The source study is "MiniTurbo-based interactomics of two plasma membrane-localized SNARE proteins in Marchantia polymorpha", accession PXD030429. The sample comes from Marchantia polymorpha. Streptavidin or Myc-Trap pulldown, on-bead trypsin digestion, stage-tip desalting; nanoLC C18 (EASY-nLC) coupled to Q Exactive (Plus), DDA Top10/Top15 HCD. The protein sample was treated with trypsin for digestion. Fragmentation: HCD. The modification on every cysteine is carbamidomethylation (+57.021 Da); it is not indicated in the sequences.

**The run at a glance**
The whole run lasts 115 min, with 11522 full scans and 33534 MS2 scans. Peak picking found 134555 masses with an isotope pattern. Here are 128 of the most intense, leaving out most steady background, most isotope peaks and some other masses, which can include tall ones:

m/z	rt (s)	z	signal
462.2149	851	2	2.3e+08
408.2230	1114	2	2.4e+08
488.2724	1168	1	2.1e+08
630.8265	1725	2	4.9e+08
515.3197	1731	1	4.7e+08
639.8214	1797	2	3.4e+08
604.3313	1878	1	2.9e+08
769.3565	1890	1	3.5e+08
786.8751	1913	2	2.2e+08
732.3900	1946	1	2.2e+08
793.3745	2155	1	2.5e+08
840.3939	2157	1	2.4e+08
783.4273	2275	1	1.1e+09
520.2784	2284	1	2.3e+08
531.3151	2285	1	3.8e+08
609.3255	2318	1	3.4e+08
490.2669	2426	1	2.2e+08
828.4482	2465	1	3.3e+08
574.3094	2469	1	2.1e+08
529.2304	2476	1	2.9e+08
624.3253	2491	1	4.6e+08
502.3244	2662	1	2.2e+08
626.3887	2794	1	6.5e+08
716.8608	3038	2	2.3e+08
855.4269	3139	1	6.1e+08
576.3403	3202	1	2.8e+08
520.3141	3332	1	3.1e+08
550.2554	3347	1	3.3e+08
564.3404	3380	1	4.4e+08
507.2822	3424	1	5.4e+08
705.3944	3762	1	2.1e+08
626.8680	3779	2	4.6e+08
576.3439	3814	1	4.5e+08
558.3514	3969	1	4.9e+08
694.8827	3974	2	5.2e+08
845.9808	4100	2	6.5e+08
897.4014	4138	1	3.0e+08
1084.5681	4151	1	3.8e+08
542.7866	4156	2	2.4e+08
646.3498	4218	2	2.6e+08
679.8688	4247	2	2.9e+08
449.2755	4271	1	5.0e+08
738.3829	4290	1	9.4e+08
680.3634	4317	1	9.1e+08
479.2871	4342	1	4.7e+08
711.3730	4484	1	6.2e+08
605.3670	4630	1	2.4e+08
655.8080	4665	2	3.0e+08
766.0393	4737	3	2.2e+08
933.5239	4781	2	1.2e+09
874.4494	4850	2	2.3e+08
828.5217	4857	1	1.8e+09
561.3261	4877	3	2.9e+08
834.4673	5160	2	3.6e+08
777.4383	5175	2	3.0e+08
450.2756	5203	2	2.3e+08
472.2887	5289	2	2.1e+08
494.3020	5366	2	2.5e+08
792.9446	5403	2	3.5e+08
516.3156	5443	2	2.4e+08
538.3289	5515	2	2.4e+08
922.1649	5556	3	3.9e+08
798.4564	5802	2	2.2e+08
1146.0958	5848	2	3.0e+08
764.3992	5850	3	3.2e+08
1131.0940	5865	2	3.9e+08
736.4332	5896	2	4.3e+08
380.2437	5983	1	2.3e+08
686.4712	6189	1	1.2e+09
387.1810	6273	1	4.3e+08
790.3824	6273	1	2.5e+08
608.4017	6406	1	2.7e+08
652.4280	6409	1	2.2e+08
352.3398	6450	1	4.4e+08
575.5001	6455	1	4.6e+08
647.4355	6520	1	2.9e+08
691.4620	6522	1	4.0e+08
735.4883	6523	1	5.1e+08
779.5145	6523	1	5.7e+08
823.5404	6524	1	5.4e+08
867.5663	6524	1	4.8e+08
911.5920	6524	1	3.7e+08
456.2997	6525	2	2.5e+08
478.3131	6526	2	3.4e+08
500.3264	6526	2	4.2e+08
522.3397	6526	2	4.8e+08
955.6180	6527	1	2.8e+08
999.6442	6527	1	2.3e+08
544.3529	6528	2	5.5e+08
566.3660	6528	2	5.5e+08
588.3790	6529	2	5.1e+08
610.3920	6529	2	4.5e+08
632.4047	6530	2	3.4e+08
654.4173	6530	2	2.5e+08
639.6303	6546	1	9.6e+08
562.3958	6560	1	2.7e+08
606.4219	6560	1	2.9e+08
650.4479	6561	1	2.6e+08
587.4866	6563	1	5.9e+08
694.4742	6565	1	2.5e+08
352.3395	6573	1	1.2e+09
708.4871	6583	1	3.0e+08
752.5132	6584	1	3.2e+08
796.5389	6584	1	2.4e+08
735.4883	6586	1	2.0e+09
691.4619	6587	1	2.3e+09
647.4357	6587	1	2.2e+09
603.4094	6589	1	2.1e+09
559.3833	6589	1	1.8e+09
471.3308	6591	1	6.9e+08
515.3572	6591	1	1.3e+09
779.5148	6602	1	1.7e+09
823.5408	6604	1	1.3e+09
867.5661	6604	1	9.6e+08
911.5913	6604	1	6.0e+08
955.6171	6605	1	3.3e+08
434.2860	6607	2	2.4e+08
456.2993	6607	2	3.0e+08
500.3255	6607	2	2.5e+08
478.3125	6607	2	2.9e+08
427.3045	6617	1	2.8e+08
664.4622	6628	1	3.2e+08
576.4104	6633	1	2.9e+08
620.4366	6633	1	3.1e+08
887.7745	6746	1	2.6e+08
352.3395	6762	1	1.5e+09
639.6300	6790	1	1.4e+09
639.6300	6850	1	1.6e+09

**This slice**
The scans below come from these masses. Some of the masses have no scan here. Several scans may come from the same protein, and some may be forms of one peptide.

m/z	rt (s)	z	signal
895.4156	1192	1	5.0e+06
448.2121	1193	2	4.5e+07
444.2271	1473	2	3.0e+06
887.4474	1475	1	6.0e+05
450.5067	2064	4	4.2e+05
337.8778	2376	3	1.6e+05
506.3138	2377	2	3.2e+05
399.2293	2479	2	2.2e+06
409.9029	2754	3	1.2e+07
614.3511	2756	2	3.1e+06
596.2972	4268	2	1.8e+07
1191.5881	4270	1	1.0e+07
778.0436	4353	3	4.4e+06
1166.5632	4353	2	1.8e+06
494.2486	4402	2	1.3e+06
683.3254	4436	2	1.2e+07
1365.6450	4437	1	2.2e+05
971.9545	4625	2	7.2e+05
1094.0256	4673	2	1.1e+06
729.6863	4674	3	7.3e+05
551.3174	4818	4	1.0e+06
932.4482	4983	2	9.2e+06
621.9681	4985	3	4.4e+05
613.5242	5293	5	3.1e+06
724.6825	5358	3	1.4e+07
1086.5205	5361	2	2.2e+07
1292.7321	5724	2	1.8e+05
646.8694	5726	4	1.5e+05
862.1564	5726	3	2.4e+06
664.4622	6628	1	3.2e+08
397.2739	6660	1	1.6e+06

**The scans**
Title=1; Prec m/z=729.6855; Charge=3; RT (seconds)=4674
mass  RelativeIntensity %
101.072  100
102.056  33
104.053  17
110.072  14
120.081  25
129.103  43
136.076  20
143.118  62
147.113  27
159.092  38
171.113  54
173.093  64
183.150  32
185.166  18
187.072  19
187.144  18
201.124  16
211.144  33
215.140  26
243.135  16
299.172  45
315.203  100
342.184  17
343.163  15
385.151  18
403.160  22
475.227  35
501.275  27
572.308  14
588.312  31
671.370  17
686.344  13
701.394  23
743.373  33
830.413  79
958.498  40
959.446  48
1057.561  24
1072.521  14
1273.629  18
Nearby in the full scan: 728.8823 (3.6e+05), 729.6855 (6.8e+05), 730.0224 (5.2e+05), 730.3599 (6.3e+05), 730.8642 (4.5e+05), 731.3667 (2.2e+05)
Peptide matches:
- GIQPIMMSAGELESGNAGEPAK	0.99
Fragment annotation:
* 101.072 = imm(Q)
* 102.056 = imm(E)
* 104.053 = imm(M)
* 129.103 = y1-18
* 143.118 = a2
* 147.113 = y1
* 171.113 = b2
* 183.150 = int PI-28
* 187.072 = int GE
* 201.124 = y2-17
* 211.144 = int PI
* 215.140 = int EL-28
* 243.135 = int EL
* 299.172 = b3
* 315.203 = y3
* 342.184 = int PIM
* 501.275 = y5
* 572.308 = y6
* 686.344 = y7
* 743.373 = y8
* 830.413 = y9
* 959.446 = y10
* 1072.521 = y11

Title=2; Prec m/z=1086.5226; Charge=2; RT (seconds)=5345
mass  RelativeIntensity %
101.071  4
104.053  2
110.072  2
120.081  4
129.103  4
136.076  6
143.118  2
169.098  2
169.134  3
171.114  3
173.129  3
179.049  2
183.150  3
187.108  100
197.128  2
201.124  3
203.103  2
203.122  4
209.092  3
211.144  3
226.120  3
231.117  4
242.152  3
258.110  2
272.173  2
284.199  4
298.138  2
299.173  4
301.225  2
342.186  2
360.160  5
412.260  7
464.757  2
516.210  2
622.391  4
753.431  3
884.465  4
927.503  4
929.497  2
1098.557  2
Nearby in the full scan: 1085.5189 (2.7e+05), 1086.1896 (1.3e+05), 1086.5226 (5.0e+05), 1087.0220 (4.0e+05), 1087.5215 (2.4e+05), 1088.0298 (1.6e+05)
Peptide matches:
- LGIQPIMMSAGELESGNAGEPA	0.90
Fragment annotation:
* 101.071 = imm(Q)
* 104.053 = imm(M)
* 143.118 = a2
* 169.098 = y2-18
* 171.114 = b2
* 183.150 = int PI-28
* 187.108 = y2
* 211.144 = int PI
* 226.120 = int QP
* 242.152 = int IQ
* 258.110 = int AGE
* 284.199 = b3
* 298.138 = y3-18
* 299.173 = int GIQ
* 342.186 = int PIM
* 412.260 = b4
* 622.391 = b6
* 753.431 = b7
* 884.465 = b8

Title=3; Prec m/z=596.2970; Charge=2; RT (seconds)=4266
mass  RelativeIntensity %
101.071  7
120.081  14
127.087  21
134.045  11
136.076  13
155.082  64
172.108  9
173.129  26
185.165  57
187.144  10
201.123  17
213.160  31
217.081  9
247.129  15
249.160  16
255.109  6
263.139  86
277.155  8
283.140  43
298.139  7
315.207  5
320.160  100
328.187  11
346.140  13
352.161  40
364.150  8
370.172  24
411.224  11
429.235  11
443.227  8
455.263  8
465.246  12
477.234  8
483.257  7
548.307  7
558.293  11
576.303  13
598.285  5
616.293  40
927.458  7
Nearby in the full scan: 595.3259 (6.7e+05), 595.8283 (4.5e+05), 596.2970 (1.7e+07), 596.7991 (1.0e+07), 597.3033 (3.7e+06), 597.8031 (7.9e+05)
Peptide matches:
- LVDTFPGQSID	0.99
Fragment annotation:
* 101.071 = imm(Q)
* 120.081 = imm(F)
* 134.045 = y1
* 185.165 = a2
* 213.160 = b2
* 247.129 = y2
* 283.140 = int PGQ
* 328.187 = b3
* 346.140 = int DTF-18
* 364.150 = int DTF
* 370.172 = int PGQS
* 411.224 = b4-18
* 429.235 = b4
* 483.257 = int PGQSI
* 548.307 = a5
* 558.293 = b5-18
* 576.303 = b5
* 598.285 = y6-18
* 616.293 = y6
* 927.458 = b9-18

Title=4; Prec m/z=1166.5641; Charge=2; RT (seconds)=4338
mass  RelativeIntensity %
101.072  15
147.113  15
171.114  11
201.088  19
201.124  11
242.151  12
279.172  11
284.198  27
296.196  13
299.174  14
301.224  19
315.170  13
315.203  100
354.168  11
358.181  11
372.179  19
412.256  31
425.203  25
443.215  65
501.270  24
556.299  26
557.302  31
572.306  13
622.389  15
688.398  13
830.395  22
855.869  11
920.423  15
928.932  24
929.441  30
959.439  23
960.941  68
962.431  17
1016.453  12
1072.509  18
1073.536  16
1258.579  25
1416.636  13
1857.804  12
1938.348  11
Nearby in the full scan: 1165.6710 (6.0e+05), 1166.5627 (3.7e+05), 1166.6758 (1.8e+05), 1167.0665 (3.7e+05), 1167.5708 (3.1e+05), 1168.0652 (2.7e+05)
Compared with scan 1, this peptide measures about 145.08 Da heavier. The peaks in common include that scan's y1, y3, y5, y6, y9, y10 and y11.
Peptide matches:
- LGIQPIM(+15.99)M(+15.99)SAGELESGNAGEPAK	0.99
Fragment annotation:
* 101.072 = imm(Q)
* 147.113 = y1
* 171.114 = b2
* 201.124 = y2-17
* 242.151 = int IQ
* 284.198 = b3
* 299.174 = int GIQ
* 315.203 = y3
* 354.168 = int ELE-18
* 358.181 = int PIM(+15.99)
* 372.179 = int ELE
* 412.256 = b4
* 501.270 = y5
* 572.306 = y6
* 622.389 = b6
* 830.395 = y9
* 855.869 = y17^2+
* 959.439 = y10
* 960.941 = y19^2+
* 1016.453 = y20-17^2+
* 1072.509 = y11
* 1258.579 = y13
* 1416.636 = y15

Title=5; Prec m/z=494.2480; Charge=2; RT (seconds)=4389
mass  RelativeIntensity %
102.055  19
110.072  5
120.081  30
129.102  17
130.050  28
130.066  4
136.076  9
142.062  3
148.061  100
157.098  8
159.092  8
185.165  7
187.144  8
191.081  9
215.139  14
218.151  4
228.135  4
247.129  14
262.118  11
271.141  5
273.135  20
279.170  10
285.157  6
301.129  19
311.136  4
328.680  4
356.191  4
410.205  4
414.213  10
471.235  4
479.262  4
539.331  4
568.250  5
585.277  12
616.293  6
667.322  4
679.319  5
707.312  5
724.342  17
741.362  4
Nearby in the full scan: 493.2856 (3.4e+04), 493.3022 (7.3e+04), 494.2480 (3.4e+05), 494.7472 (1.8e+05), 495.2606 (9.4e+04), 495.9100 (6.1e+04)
Peptide matches:
- NWIGNVGVE	0.99
Fragment annotation:
* 102.055 = imm(E)
* 129.102 = int VG-28
* 130.050 = y1-18
* 148.061 = y1
* 157.098 = int VG
* 159.092 = imm(W)
* 247.129 = y2
* 271.141 = int GNV
* 273.135 = a2
* 285.157 = int IGN
* 301.129 = b2
* 414.213 = b3
* 471.235 = b4
* 568.250 = b5-17
* 585.277 = b5
* 667.322 = b6-17
* 724.342 = b7-17
* 741.362 = b7

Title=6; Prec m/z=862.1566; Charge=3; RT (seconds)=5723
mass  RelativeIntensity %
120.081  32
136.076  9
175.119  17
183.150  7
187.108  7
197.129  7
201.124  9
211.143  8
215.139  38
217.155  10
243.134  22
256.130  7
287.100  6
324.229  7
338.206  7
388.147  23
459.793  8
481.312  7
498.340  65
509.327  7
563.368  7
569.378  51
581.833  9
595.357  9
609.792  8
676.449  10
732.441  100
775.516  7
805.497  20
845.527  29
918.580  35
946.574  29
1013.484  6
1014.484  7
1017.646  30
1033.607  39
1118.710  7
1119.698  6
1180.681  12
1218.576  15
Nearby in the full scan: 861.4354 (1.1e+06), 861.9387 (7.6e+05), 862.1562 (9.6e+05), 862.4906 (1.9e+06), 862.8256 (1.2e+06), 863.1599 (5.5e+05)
Peptide matches:
- EIPRVPIIVTGNDFSTLYAPLIR	0.99
Fragment annotation:
* 120.081 = imm(F)
* 136.076 = imm(Y)
* 175.119 = y1
* 183.150 = int IP-28
* 197.129 = int VP
* 201.124 = int VT
* 211.143 = int IP
* 215.139 = a2
* 243.134 = b2
* 287.100 = int GND
* 324.229 = int PII
* 388.147 = int TGND
* 459.793 = b8^2+
* 481.312 = y4-17
* 498.340 = y4
* 509.327 = b9^2+
* 563.368 = int PRVPI
* 569.378 = y5
* 581.833 = y10-18^2+
* 595.357 = b5
* 676.449 = int PRVPII
* 732.441 = y6
* 805.497 = b7
* 845.527 = y7
* 918.580 = b8
* 946.574 = y8
* 1017.646 = b9
* 1033.607 = y9
* 1180.681 = y10

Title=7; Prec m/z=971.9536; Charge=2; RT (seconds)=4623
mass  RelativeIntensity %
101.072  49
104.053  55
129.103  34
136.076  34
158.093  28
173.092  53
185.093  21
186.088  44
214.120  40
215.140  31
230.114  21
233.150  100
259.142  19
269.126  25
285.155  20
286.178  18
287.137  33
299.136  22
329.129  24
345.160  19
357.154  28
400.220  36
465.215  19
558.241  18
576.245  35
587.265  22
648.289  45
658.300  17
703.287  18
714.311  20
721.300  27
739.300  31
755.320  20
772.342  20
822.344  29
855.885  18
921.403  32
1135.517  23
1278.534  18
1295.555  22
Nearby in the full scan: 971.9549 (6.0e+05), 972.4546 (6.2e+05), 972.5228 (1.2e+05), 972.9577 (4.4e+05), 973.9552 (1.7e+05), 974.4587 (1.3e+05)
Peptide matches:
- MGGTTQYTVNNQMVNATL	0.60
Fragment annotation:
* 101.072 = imm(Q)
* 104.053 = imm(M)
* 136.076 = imm(Y)
* 158.093 = int NA-28
* 173.092 = int AT
* 186.088 = int NA
* 214.120 = int VN
* 215.140 = y2-18
* 230.114 = int TQ
* 233.150 = y2
* 269.126 = int NAT-18
* 285.155 = int VNA
* 286.178 = y3-18
* 287.137 = int NAT
* 329.129 = b4-18
* 345.160 = int MVN
* 357.154 = int NNQ
* 400.220 = y4-18
* 558.241 = b6-18
* 576.245 = b6
* 721.300 = b7-18
* 739.300 = b7
* 822.344 = b8-18
* 921.403 = b9-18
* 1278.534 = b12-17
* 1295.555 = b12

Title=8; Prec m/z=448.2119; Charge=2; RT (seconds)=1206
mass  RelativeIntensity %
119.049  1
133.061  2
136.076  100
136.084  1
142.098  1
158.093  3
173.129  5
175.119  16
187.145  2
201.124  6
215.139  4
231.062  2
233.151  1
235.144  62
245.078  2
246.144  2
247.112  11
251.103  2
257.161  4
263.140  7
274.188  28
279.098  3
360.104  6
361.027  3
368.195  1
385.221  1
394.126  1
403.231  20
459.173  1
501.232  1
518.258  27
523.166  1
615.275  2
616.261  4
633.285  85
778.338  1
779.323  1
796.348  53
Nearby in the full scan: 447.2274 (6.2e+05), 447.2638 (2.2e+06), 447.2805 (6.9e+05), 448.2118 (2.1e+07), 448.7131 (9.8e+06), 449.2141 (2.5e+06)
Peptide matches:
- VYDDEVR	0.99
Fragment annotation:
* 136.076 = imm(Y)
* 158.093 = y1-17
* 175.119 = y1
* 231.062 = int DD
* 235.144 = a2
* 245.078 = int DE
* 251.103 = int YD-28
* 257.161 = y2-17
* 263.140 = b2
* 274.188 = y2
* 279.098 = int YD
* 360.104 = int DDE
* 385.221 = y3-18
* 394.126 = int YDD
* 403.231 = y3
* 459.173 = int DDEV
* 501.232 = y4-17
* 518.258 = y4
* 523.166 = int YDDE
* 615.275 = y5-18
* 616.261 = y5-17
* 633.285 = y5
* 778.338 = y6-18
* 779.323 = y6-17
* 796.348 = y6

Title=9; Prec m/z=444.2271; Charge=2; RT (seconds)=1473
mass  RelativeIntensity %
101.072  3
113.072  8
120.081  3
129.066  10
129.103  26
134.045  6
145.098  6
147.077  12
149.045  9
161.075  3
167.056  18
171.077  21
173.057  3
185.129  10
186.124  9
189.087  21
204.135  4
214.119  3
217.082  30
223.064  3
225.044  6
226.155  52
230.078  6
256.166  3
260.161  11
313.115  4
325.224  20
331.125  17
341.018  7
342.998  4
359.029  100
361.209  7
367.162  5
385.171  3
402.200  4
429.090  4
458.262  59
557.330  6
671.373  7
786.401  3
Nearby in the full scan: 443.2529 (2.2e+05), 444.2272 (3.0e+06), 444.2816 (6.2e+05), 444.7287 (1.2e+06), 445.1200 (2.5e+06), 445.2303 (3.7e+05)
Peptide matches:
- TDNVPKVD	0.99
Fragment annotation:
* 134.045 = y1
* 189.087 = a2
* 217.082 = b2
* 313.115 = b3-18
* 325.224 = int VPK
* 331.125 = b3
* 361.209 = y3
* 458.262 = y4
* 557.330 = y5
* 671.373 = y6
* 786.401 = y7

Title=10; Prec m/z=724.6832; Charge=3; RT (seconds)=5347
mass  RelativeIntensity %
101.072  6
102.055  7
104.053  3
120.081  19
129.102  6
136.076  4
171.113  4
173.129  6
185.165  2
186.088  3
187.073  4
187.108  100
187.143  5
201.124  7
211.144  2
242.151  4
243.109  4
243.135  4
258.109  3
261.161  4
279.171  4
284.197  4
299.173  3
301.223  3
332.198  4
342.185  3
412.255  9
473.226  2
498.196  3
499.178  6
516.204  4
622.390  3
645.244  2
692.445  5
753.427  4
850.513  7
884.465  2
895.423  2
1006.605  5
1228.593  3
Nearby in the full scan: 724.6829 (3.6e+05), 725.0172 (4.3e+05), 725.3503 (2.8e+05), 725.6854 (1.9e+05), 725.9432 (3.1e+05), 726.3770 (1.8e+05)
Same neutral mass as scan 2, in a different charge state and at about the same time. Recurring here: that scan's b2, b3, b4, b6, b7, b8 and y2.
Peptide matches:
- LGIQPIMMSAGELESGNAGEPA	0.90
Fragment annotation:
* 101.072 = imm(Q)
* 102.055 = imm(E)
* 104.053 = imm(M)
* 171.113 = b2
* 186.088 = int NA
* 187.073 = int GE
* 187.108 = y2
* 211.144 = int PI
* 242.151 = int IQ
* 243.109 = int GNA
* 243.135 = int EL
* 258.109 = int AGE
* 284.197 = b3
* 299.173 = int GIQ
* 342.185 = int PIM
* 412.255 = b4
* 473.226 = int PIMM
* 622.390 = b6
* 753.427 = b7
* 884.465 = b8
* 1228.593 = b12

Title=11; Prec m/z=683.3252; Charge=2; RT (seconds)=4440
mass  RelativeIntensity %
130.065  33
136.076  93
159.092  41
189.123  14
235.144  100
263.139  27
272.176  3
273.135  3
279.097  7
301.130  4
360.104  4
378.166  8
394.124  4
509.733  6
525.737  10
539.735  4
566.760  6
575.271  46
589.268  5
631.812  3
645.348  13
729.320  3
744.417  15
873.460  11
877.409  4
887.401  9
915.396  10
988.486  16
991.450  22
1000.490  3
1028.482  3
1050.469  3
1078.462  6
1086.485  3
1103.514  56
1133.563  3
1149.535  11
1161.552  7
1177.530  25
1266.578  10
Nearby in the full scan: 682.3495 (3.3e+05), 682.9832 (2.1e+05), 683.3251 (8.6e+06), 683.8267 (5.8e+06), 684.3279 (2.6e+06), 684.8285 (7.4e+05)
Against scan 8, the neutral mass is about 470.23 Da heavier. Recurring here: that scan's b2. Moved by the same mass: that scan's y1 to 645.348 (y5 here), y2 to 744.417 (y6 here), y3 to 873.460 (y7 here), y4 to 988.486 (y8 here), y5 to 1103.514 (y9 here).
Peptide matches:
- VYDDEVRNWIG	0.99
Fragment annotation:
* 136.076 = imm(Y)
* 159.092 = imm(W)
* 189.123 = y2
* 235.144 = a2
* 263.139 = b2
* 273.135 = int NW-28
* 279.097 = int YD
* 301.130 = int NW
* 360.104 = int DDE
* 378.166 = b3
* 394.124 = int YDD
* 589.268 = b9^2+
* 645.348 = y5
* 744.417 = y6
* 873.460 = y7
* 877.409 = b7
* 988.486 = y8
* 991.450 = b8
* 1086.485 = y9-17
* 1103.514 = y9
* 1149.535 = a9
* 1177.530 = b9
* 1266.578 = y10

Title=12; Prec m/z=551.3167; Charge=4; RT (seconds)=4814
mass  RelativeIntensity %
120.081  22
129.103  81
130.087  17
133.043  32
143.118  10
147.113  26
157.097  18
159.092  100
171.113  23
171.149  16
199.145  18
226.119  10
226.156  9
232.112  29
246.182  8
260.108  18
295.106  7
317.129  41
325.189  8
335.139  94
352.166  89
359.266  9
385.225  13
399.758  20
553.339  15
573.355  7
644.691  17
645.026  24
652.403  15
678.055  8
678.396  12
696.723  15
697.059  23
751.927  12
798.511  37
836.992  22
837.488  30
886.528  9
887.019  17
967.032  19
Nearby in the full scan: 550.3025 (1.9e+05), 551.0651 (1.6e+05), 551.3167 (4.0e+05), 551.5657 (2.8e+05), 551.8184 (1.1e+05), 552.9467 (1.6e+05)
Peptide matches:
- IGVCVGIFKTDNVPKVDIVK isolated at M+1	0.99
Fragment annotation:
* 120.081 = imm(F)
* 129.103 = y1-18
* 130.087 = y1-17
* 133.043 = imm(C(cam))
* 143.118 = a2
* 147.113 = y1
* 171.113 = b2
* 246.182 = y2
* 317.129 = int GVC
* 359.266 = y3
* 399.758 = y7^2+
* 553.339 = int PKVDI
* 573.355 = y5
* 644.691 = y17^3+
* 645.026 = y17^3+ M+1
* 652.403 = int PKVDIV
* 678.396 = y12^2+
* 696.723 = y19^3+
* 697.059 = y19^3+ M+1
* 751.927 = y13^2+
* 798.511 = y7
* 836.992 = y15^2+
* 837.488 = y15^2+ M+1
* 886.528 = y16^2+

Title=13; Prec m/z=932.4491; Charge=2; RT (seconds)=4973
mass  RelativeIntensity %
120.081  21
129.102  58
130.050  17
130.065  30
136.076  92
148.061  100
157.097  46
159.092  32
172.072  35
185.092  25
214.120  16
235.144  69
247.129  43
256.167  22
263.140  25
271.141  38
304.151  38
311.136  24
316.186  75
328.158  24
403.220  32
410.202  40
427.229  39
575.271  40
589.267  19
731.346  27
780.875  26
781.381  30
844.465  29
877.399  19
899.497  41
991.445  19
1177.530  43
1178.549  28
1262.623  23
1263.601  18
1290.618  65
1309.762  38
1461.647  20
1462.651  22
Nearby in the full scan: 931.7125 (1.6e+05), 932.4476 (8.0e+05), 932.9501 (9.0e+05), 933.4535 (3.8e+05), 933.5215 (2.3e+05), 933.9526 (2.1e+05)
Against scan 11, this peptide measures about 498.25 Da heavier. Recurring here: that scan's b2, b7, b8, b9 and b9^2+.
Peptide matches:
- VYDDEVRNWIGNVGVE	0.99
Fragment annotation:
* 129.102 = int VG-28
* 130.050 = y1-18
* 136.076 = imm(Y)
* 148.061 = y1
* 157.097 = int VG
* 159.092 = imm(W)
* 172.072 = int GN
* 214.120 = int NV
* 235.144 = a2
* 247.129 = y2
* 256.167 = int VGV
* 263.140 = b2
* 271.141 = int GNV
* 304.151 = y3
* 403.220 = y4
* 589.267 = b9^2+
* 731.346 = b12^2+
* 780.875 = b13^2+
* 781.381 = b13^2+ M+1
* 877.399 = b7
* 991.445 = b8
* 1177.530 = b9
* 1262.623 = a10
* 1290.618 = b10

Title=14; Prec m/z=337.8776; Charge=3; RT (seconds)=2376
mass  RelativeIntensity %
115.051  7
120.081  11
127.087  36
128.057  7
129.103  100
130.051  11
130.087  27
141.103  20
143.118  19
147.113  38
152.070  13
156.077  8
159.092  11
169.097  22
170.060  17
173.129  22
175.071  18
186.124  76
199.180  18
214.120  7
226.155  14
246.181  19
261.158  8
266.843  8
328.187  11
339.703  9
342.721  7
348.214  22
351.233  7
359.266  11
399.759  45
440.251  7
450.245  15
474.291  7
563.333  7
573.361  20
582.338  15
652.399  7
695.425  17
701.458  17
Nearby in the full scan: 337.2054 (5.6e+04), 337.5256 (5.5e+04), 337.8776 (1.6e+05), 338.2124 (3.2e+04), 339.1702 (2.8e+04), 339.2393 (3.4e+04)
Peptide matches:
- NVPKVDIVK	0.99
Fragment annotation:
* 129.103 = y1-18
* 130.087 = y1-17
* 147.113 = y1
* 186.124 = a2
* 214.120 = b2
* 246.181 = y2
* 261.158 = b5-17^2+
* 266.843 = y7^3+
* 328.187 = int VDI
* 342.721 = y6-17^2+
* 351.233 = y6^2+
* 359.266 = y3
* 399.759 = y7^2+
* 440.251 = int PKVD
* 474.291 = y4
* 573.361 = y5
* 701.458 = y6

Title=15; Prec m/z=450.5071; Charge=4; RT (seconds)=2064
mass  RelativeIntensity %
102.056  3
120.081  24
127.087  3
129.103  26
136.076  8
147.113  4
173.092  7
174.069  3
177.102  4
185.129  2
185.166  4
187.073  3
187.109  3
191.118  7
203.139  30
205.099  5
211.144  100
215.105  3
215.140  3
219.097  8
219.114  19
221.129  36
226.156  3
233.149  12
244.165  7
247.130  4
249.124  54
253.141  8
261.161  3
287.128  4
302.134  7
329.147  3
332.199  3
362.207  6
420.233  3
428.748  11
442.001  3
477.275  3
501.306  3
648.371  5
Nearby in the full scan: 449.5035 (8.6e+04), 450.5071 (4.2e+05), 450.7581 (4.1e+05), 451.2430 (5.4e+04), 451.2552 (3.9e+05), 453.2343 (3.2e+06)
Peptide matches:
- KLVNSKEGPPTFEKPK	0.90
Fragment annotation:
* 102.056 = imm(E)
* 120.081 = imm(F)
* 129.103 = y1-18
* 147.113 = y1
* 226.156 = y2-18
* 244.165 = y2
* 420.233 = b8-17^2+
* 428.748 = b8^2+
* 477.275 = b9^2+
* 501.306 = y4
* 648.371 = y5

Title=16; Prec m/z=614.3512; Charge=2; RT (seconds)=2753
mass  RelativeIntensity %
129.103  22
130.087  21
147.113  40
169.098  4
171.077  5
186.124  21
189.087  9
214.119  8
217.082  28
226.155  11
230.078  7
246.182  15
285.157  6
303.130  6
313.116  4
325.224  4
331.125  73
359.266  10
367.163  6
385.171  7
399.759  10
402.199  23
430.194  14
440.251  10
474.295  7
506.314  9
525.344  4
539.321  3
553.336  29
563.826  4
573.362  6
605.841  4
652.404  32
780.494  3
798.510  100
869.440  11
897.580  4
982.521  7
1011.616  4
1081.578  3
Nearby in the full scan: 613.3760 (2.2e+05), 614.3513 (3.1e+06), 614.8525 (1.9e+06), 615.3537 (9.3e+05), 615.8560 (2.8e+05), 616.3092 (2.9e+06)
Compared with scan 14, the neutral mass is about 216.08 Da heavier. Recurring here: that scan's y1, y2, y3, y4, y5 and y7^2+. Moved by the same mass: that scan's b2 to 430.194 (b4 here).
Peptide matches:
- TDNVPKVDIVK	0.99
Fragment annotation:
* 129.103 = y1-18
* 130.087 = y1-17
* 147.113 = y1
* 186.124 = int NV-28
* 189.087 = a2
* 214.119 = int NV
* 217.082 = b2
* 226.155 = int PK
* 230.078 = int DN
* 246.182 = y2
* 303.130 = a3
* 313.116 = b3-18
* 325.224 = int VPK
* 331.125 = b3
* 359.266 = y3
* 399.759 = y7^2+
* 402.199 = a4
* 430.194 = b4
* 440.251 = int PKVD
* 474.295 = y4
* 506.314 = y9^2+
* 553.336 = int PKVDI
* 563.826 = y10^2+
* 573.362 = y5
* 605.841 = precursor-17^2+
* 652.404 = int PKVDIV
* 780.494 = y7-18
* 798.510 = y7
* 869.440 = b8
* 897.580 = y8
* 982.521 = b9
* 1011.616 = y9

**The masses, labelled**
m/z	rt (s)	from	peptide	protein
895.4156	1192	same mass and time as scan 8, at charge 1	VYDDEVR	Ribulose bisphosphate carboxylase/oxygenase activase, chloroplastic (A0A176WIP6)
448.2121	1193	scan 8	VYDDEVR	Ribulose bisphosphate carboxylase/oxygenase activase, chloroplastic (A0A176WIP6)
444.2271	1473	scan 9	TDNVPKVD	Ribulose bisphosphate carboxylase/oxygenase activase, chloroplastic (A0A176WIP6)
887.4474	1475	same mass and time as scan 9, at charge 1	TDNVPKVD	Ribulose bisphosphate carboxylase/oxygenase activase, chloroplastic (A0A176WIP6)
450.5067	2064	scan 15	KLVNSKEGPPTFEKPK	Ribulose bisphosphate carboxylase/oxygenase activase, chloroplastic (A0A176WIP6)
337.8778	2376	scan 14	NVPKVDIVK	Ribulose bisphosphate carboxylase/oxygenase activase, chloroplastic (A0A176WIP6)
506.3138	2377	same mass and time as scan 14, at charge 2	NVPKVDIVK	Ribulose bisphosphate carboxylase/oxygenase activase, chloroplastic (A0A176WIP6)
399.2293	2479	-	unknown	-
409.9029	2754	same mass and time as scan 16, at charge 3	TDNVPKVDIVK	Ribulose bisphosphate carboxylase/oxygenase activase, chloroplastic (A0A176WIP6)
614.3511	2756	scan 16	TDNVPKVDIVK	Ribulose bisphosphate carboxylase/oxygenase activase, chloroplastic (A0A176WIP6)
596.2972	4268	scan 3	LVDTFPGQSID	Ribulose bisphosphate carboxylase/oxygenase activase, chloroplastic (A0A176WIP6)
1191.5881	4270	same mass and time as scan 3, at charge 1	LVDTFPGQSID	Ribulose bisphosphate carboxylase/oxygenase activase, chloroplastic (A0A176WIP6)
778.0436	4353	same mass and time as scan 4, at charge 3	LGIQPIM(+15.99)M(+15.99)SAGELESGNAGEPAK	Ribulose bisphosphate carboxylase/oxygenase activase, chloroplastic (A0A176WIP6)
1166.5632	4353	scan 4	LGIQPIM(+15.99)M(+15.99)SAGELESGNAGEPAK	Ribulose bisphosphate carboxylase/oxygenase activase, chloroplastic (A0A176WIP6)
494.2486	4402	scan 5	NWIGNVGVE	Ribulose bisphosphate carboxylase/oxygenase activase, chloroplastic (A0A176WIP6)
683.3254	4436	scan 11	VYDDEVRNWIG	Ribulose bisphosphate carboxylase/oxygenase activase, chloroplastic (A0A176WIP6)
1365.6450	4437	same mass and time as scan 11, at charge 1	VYDDEVRNWIG	Ribulose bisphosphate carboxylase/oxygenase activase, chloroplastic (A0A176WIP6)
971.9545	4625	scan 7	MGGTTQYTVNNQMVNATL (uncertain)	Ribulose bisphosphate carboxylase/oxygenase activase, chloroplastic (A0A176WIP6), if the peptide is right
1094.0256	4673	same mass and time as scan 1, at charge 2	GIQPIMMSAGELESGNAGEPAK	Ribulose bisphosphate carboxylase/oxygenase activase, chloroplastic (A0A176WIP6)
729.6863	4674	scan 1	GIQPIMMSAGELESGNAGEPAK	Ribulose bisphosphate carboxylase/oxygenase activase, chloroplastic (A0A176WIP6)
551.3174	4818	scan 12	IGVCVGIFKTDNVPKVDIVK isolated at M+1	Ribulose bisphosphate carboxylase/oxygenase activase, chloroplastic (A0A176WIP6)
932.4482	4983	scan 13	VYDDEVRNWIGNVGVE	Ribulose bisphosphate carboxylase/oxygenase activase, chloroplastic (A0A176WIP6)
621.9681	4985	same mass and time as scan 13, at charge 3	VYDDEVRNWIGNVGVE	Ribulose bisphosphate carboxylase/oxygenase activase, chloroplastic (A0A176WIP6)
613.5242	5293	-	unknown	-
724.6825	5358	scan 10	LGIQPIMMSAGELESGNAGEPA	Ribulose bisphosphate carboxylase/oxygenase activase, chloroplastic (A0A176WIP6)
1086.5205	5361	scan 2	LGIQPIMMSAGELESGNAGEPA	Ribulose bisphosphate carboxylase/oxygenase activase, chloroplastic (A0A176WIP6)
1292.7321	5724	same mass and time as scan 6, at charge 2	EIPRVPIIVTGNDFSTLYAPLIR	Ribulose bisphosphate carboxylase/oxygenase activase, chloroplastic (A0A176WIP6)
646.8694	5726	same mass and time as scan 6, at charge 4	EIPRVPIIVTGNDFSTLYAPLIR	Ribulose bisphosphate carboxylase/oxygenase activase, chloroplastic (A0A176WIP6)
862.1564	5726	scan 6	EIPRVPIIVTGNDFSTLYAPLIR	Ribulose bisphosphate carboxylase/oxygenase activase, chloroplastic (A0A176WIP6)
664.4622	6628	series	likely an ethoxylated polymer, in a series with steps of C2H4O	-
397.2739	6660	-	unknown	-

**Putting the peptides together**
- Scans 1, 2, 3, 4, 5, 6, 8, 9, 10, 11, 12, 13, 14, 15 and 16: 14 peptides of Ribulose bisphosphate carboxylase/oxygenase activase, chloroplastic (AXG93_3242s1460, A0A176WIP6). These scans cover residues 182-204, 275-297, 314-344, 353-368 and 373-388 of its 479 residues. Scan 7 may belong here too.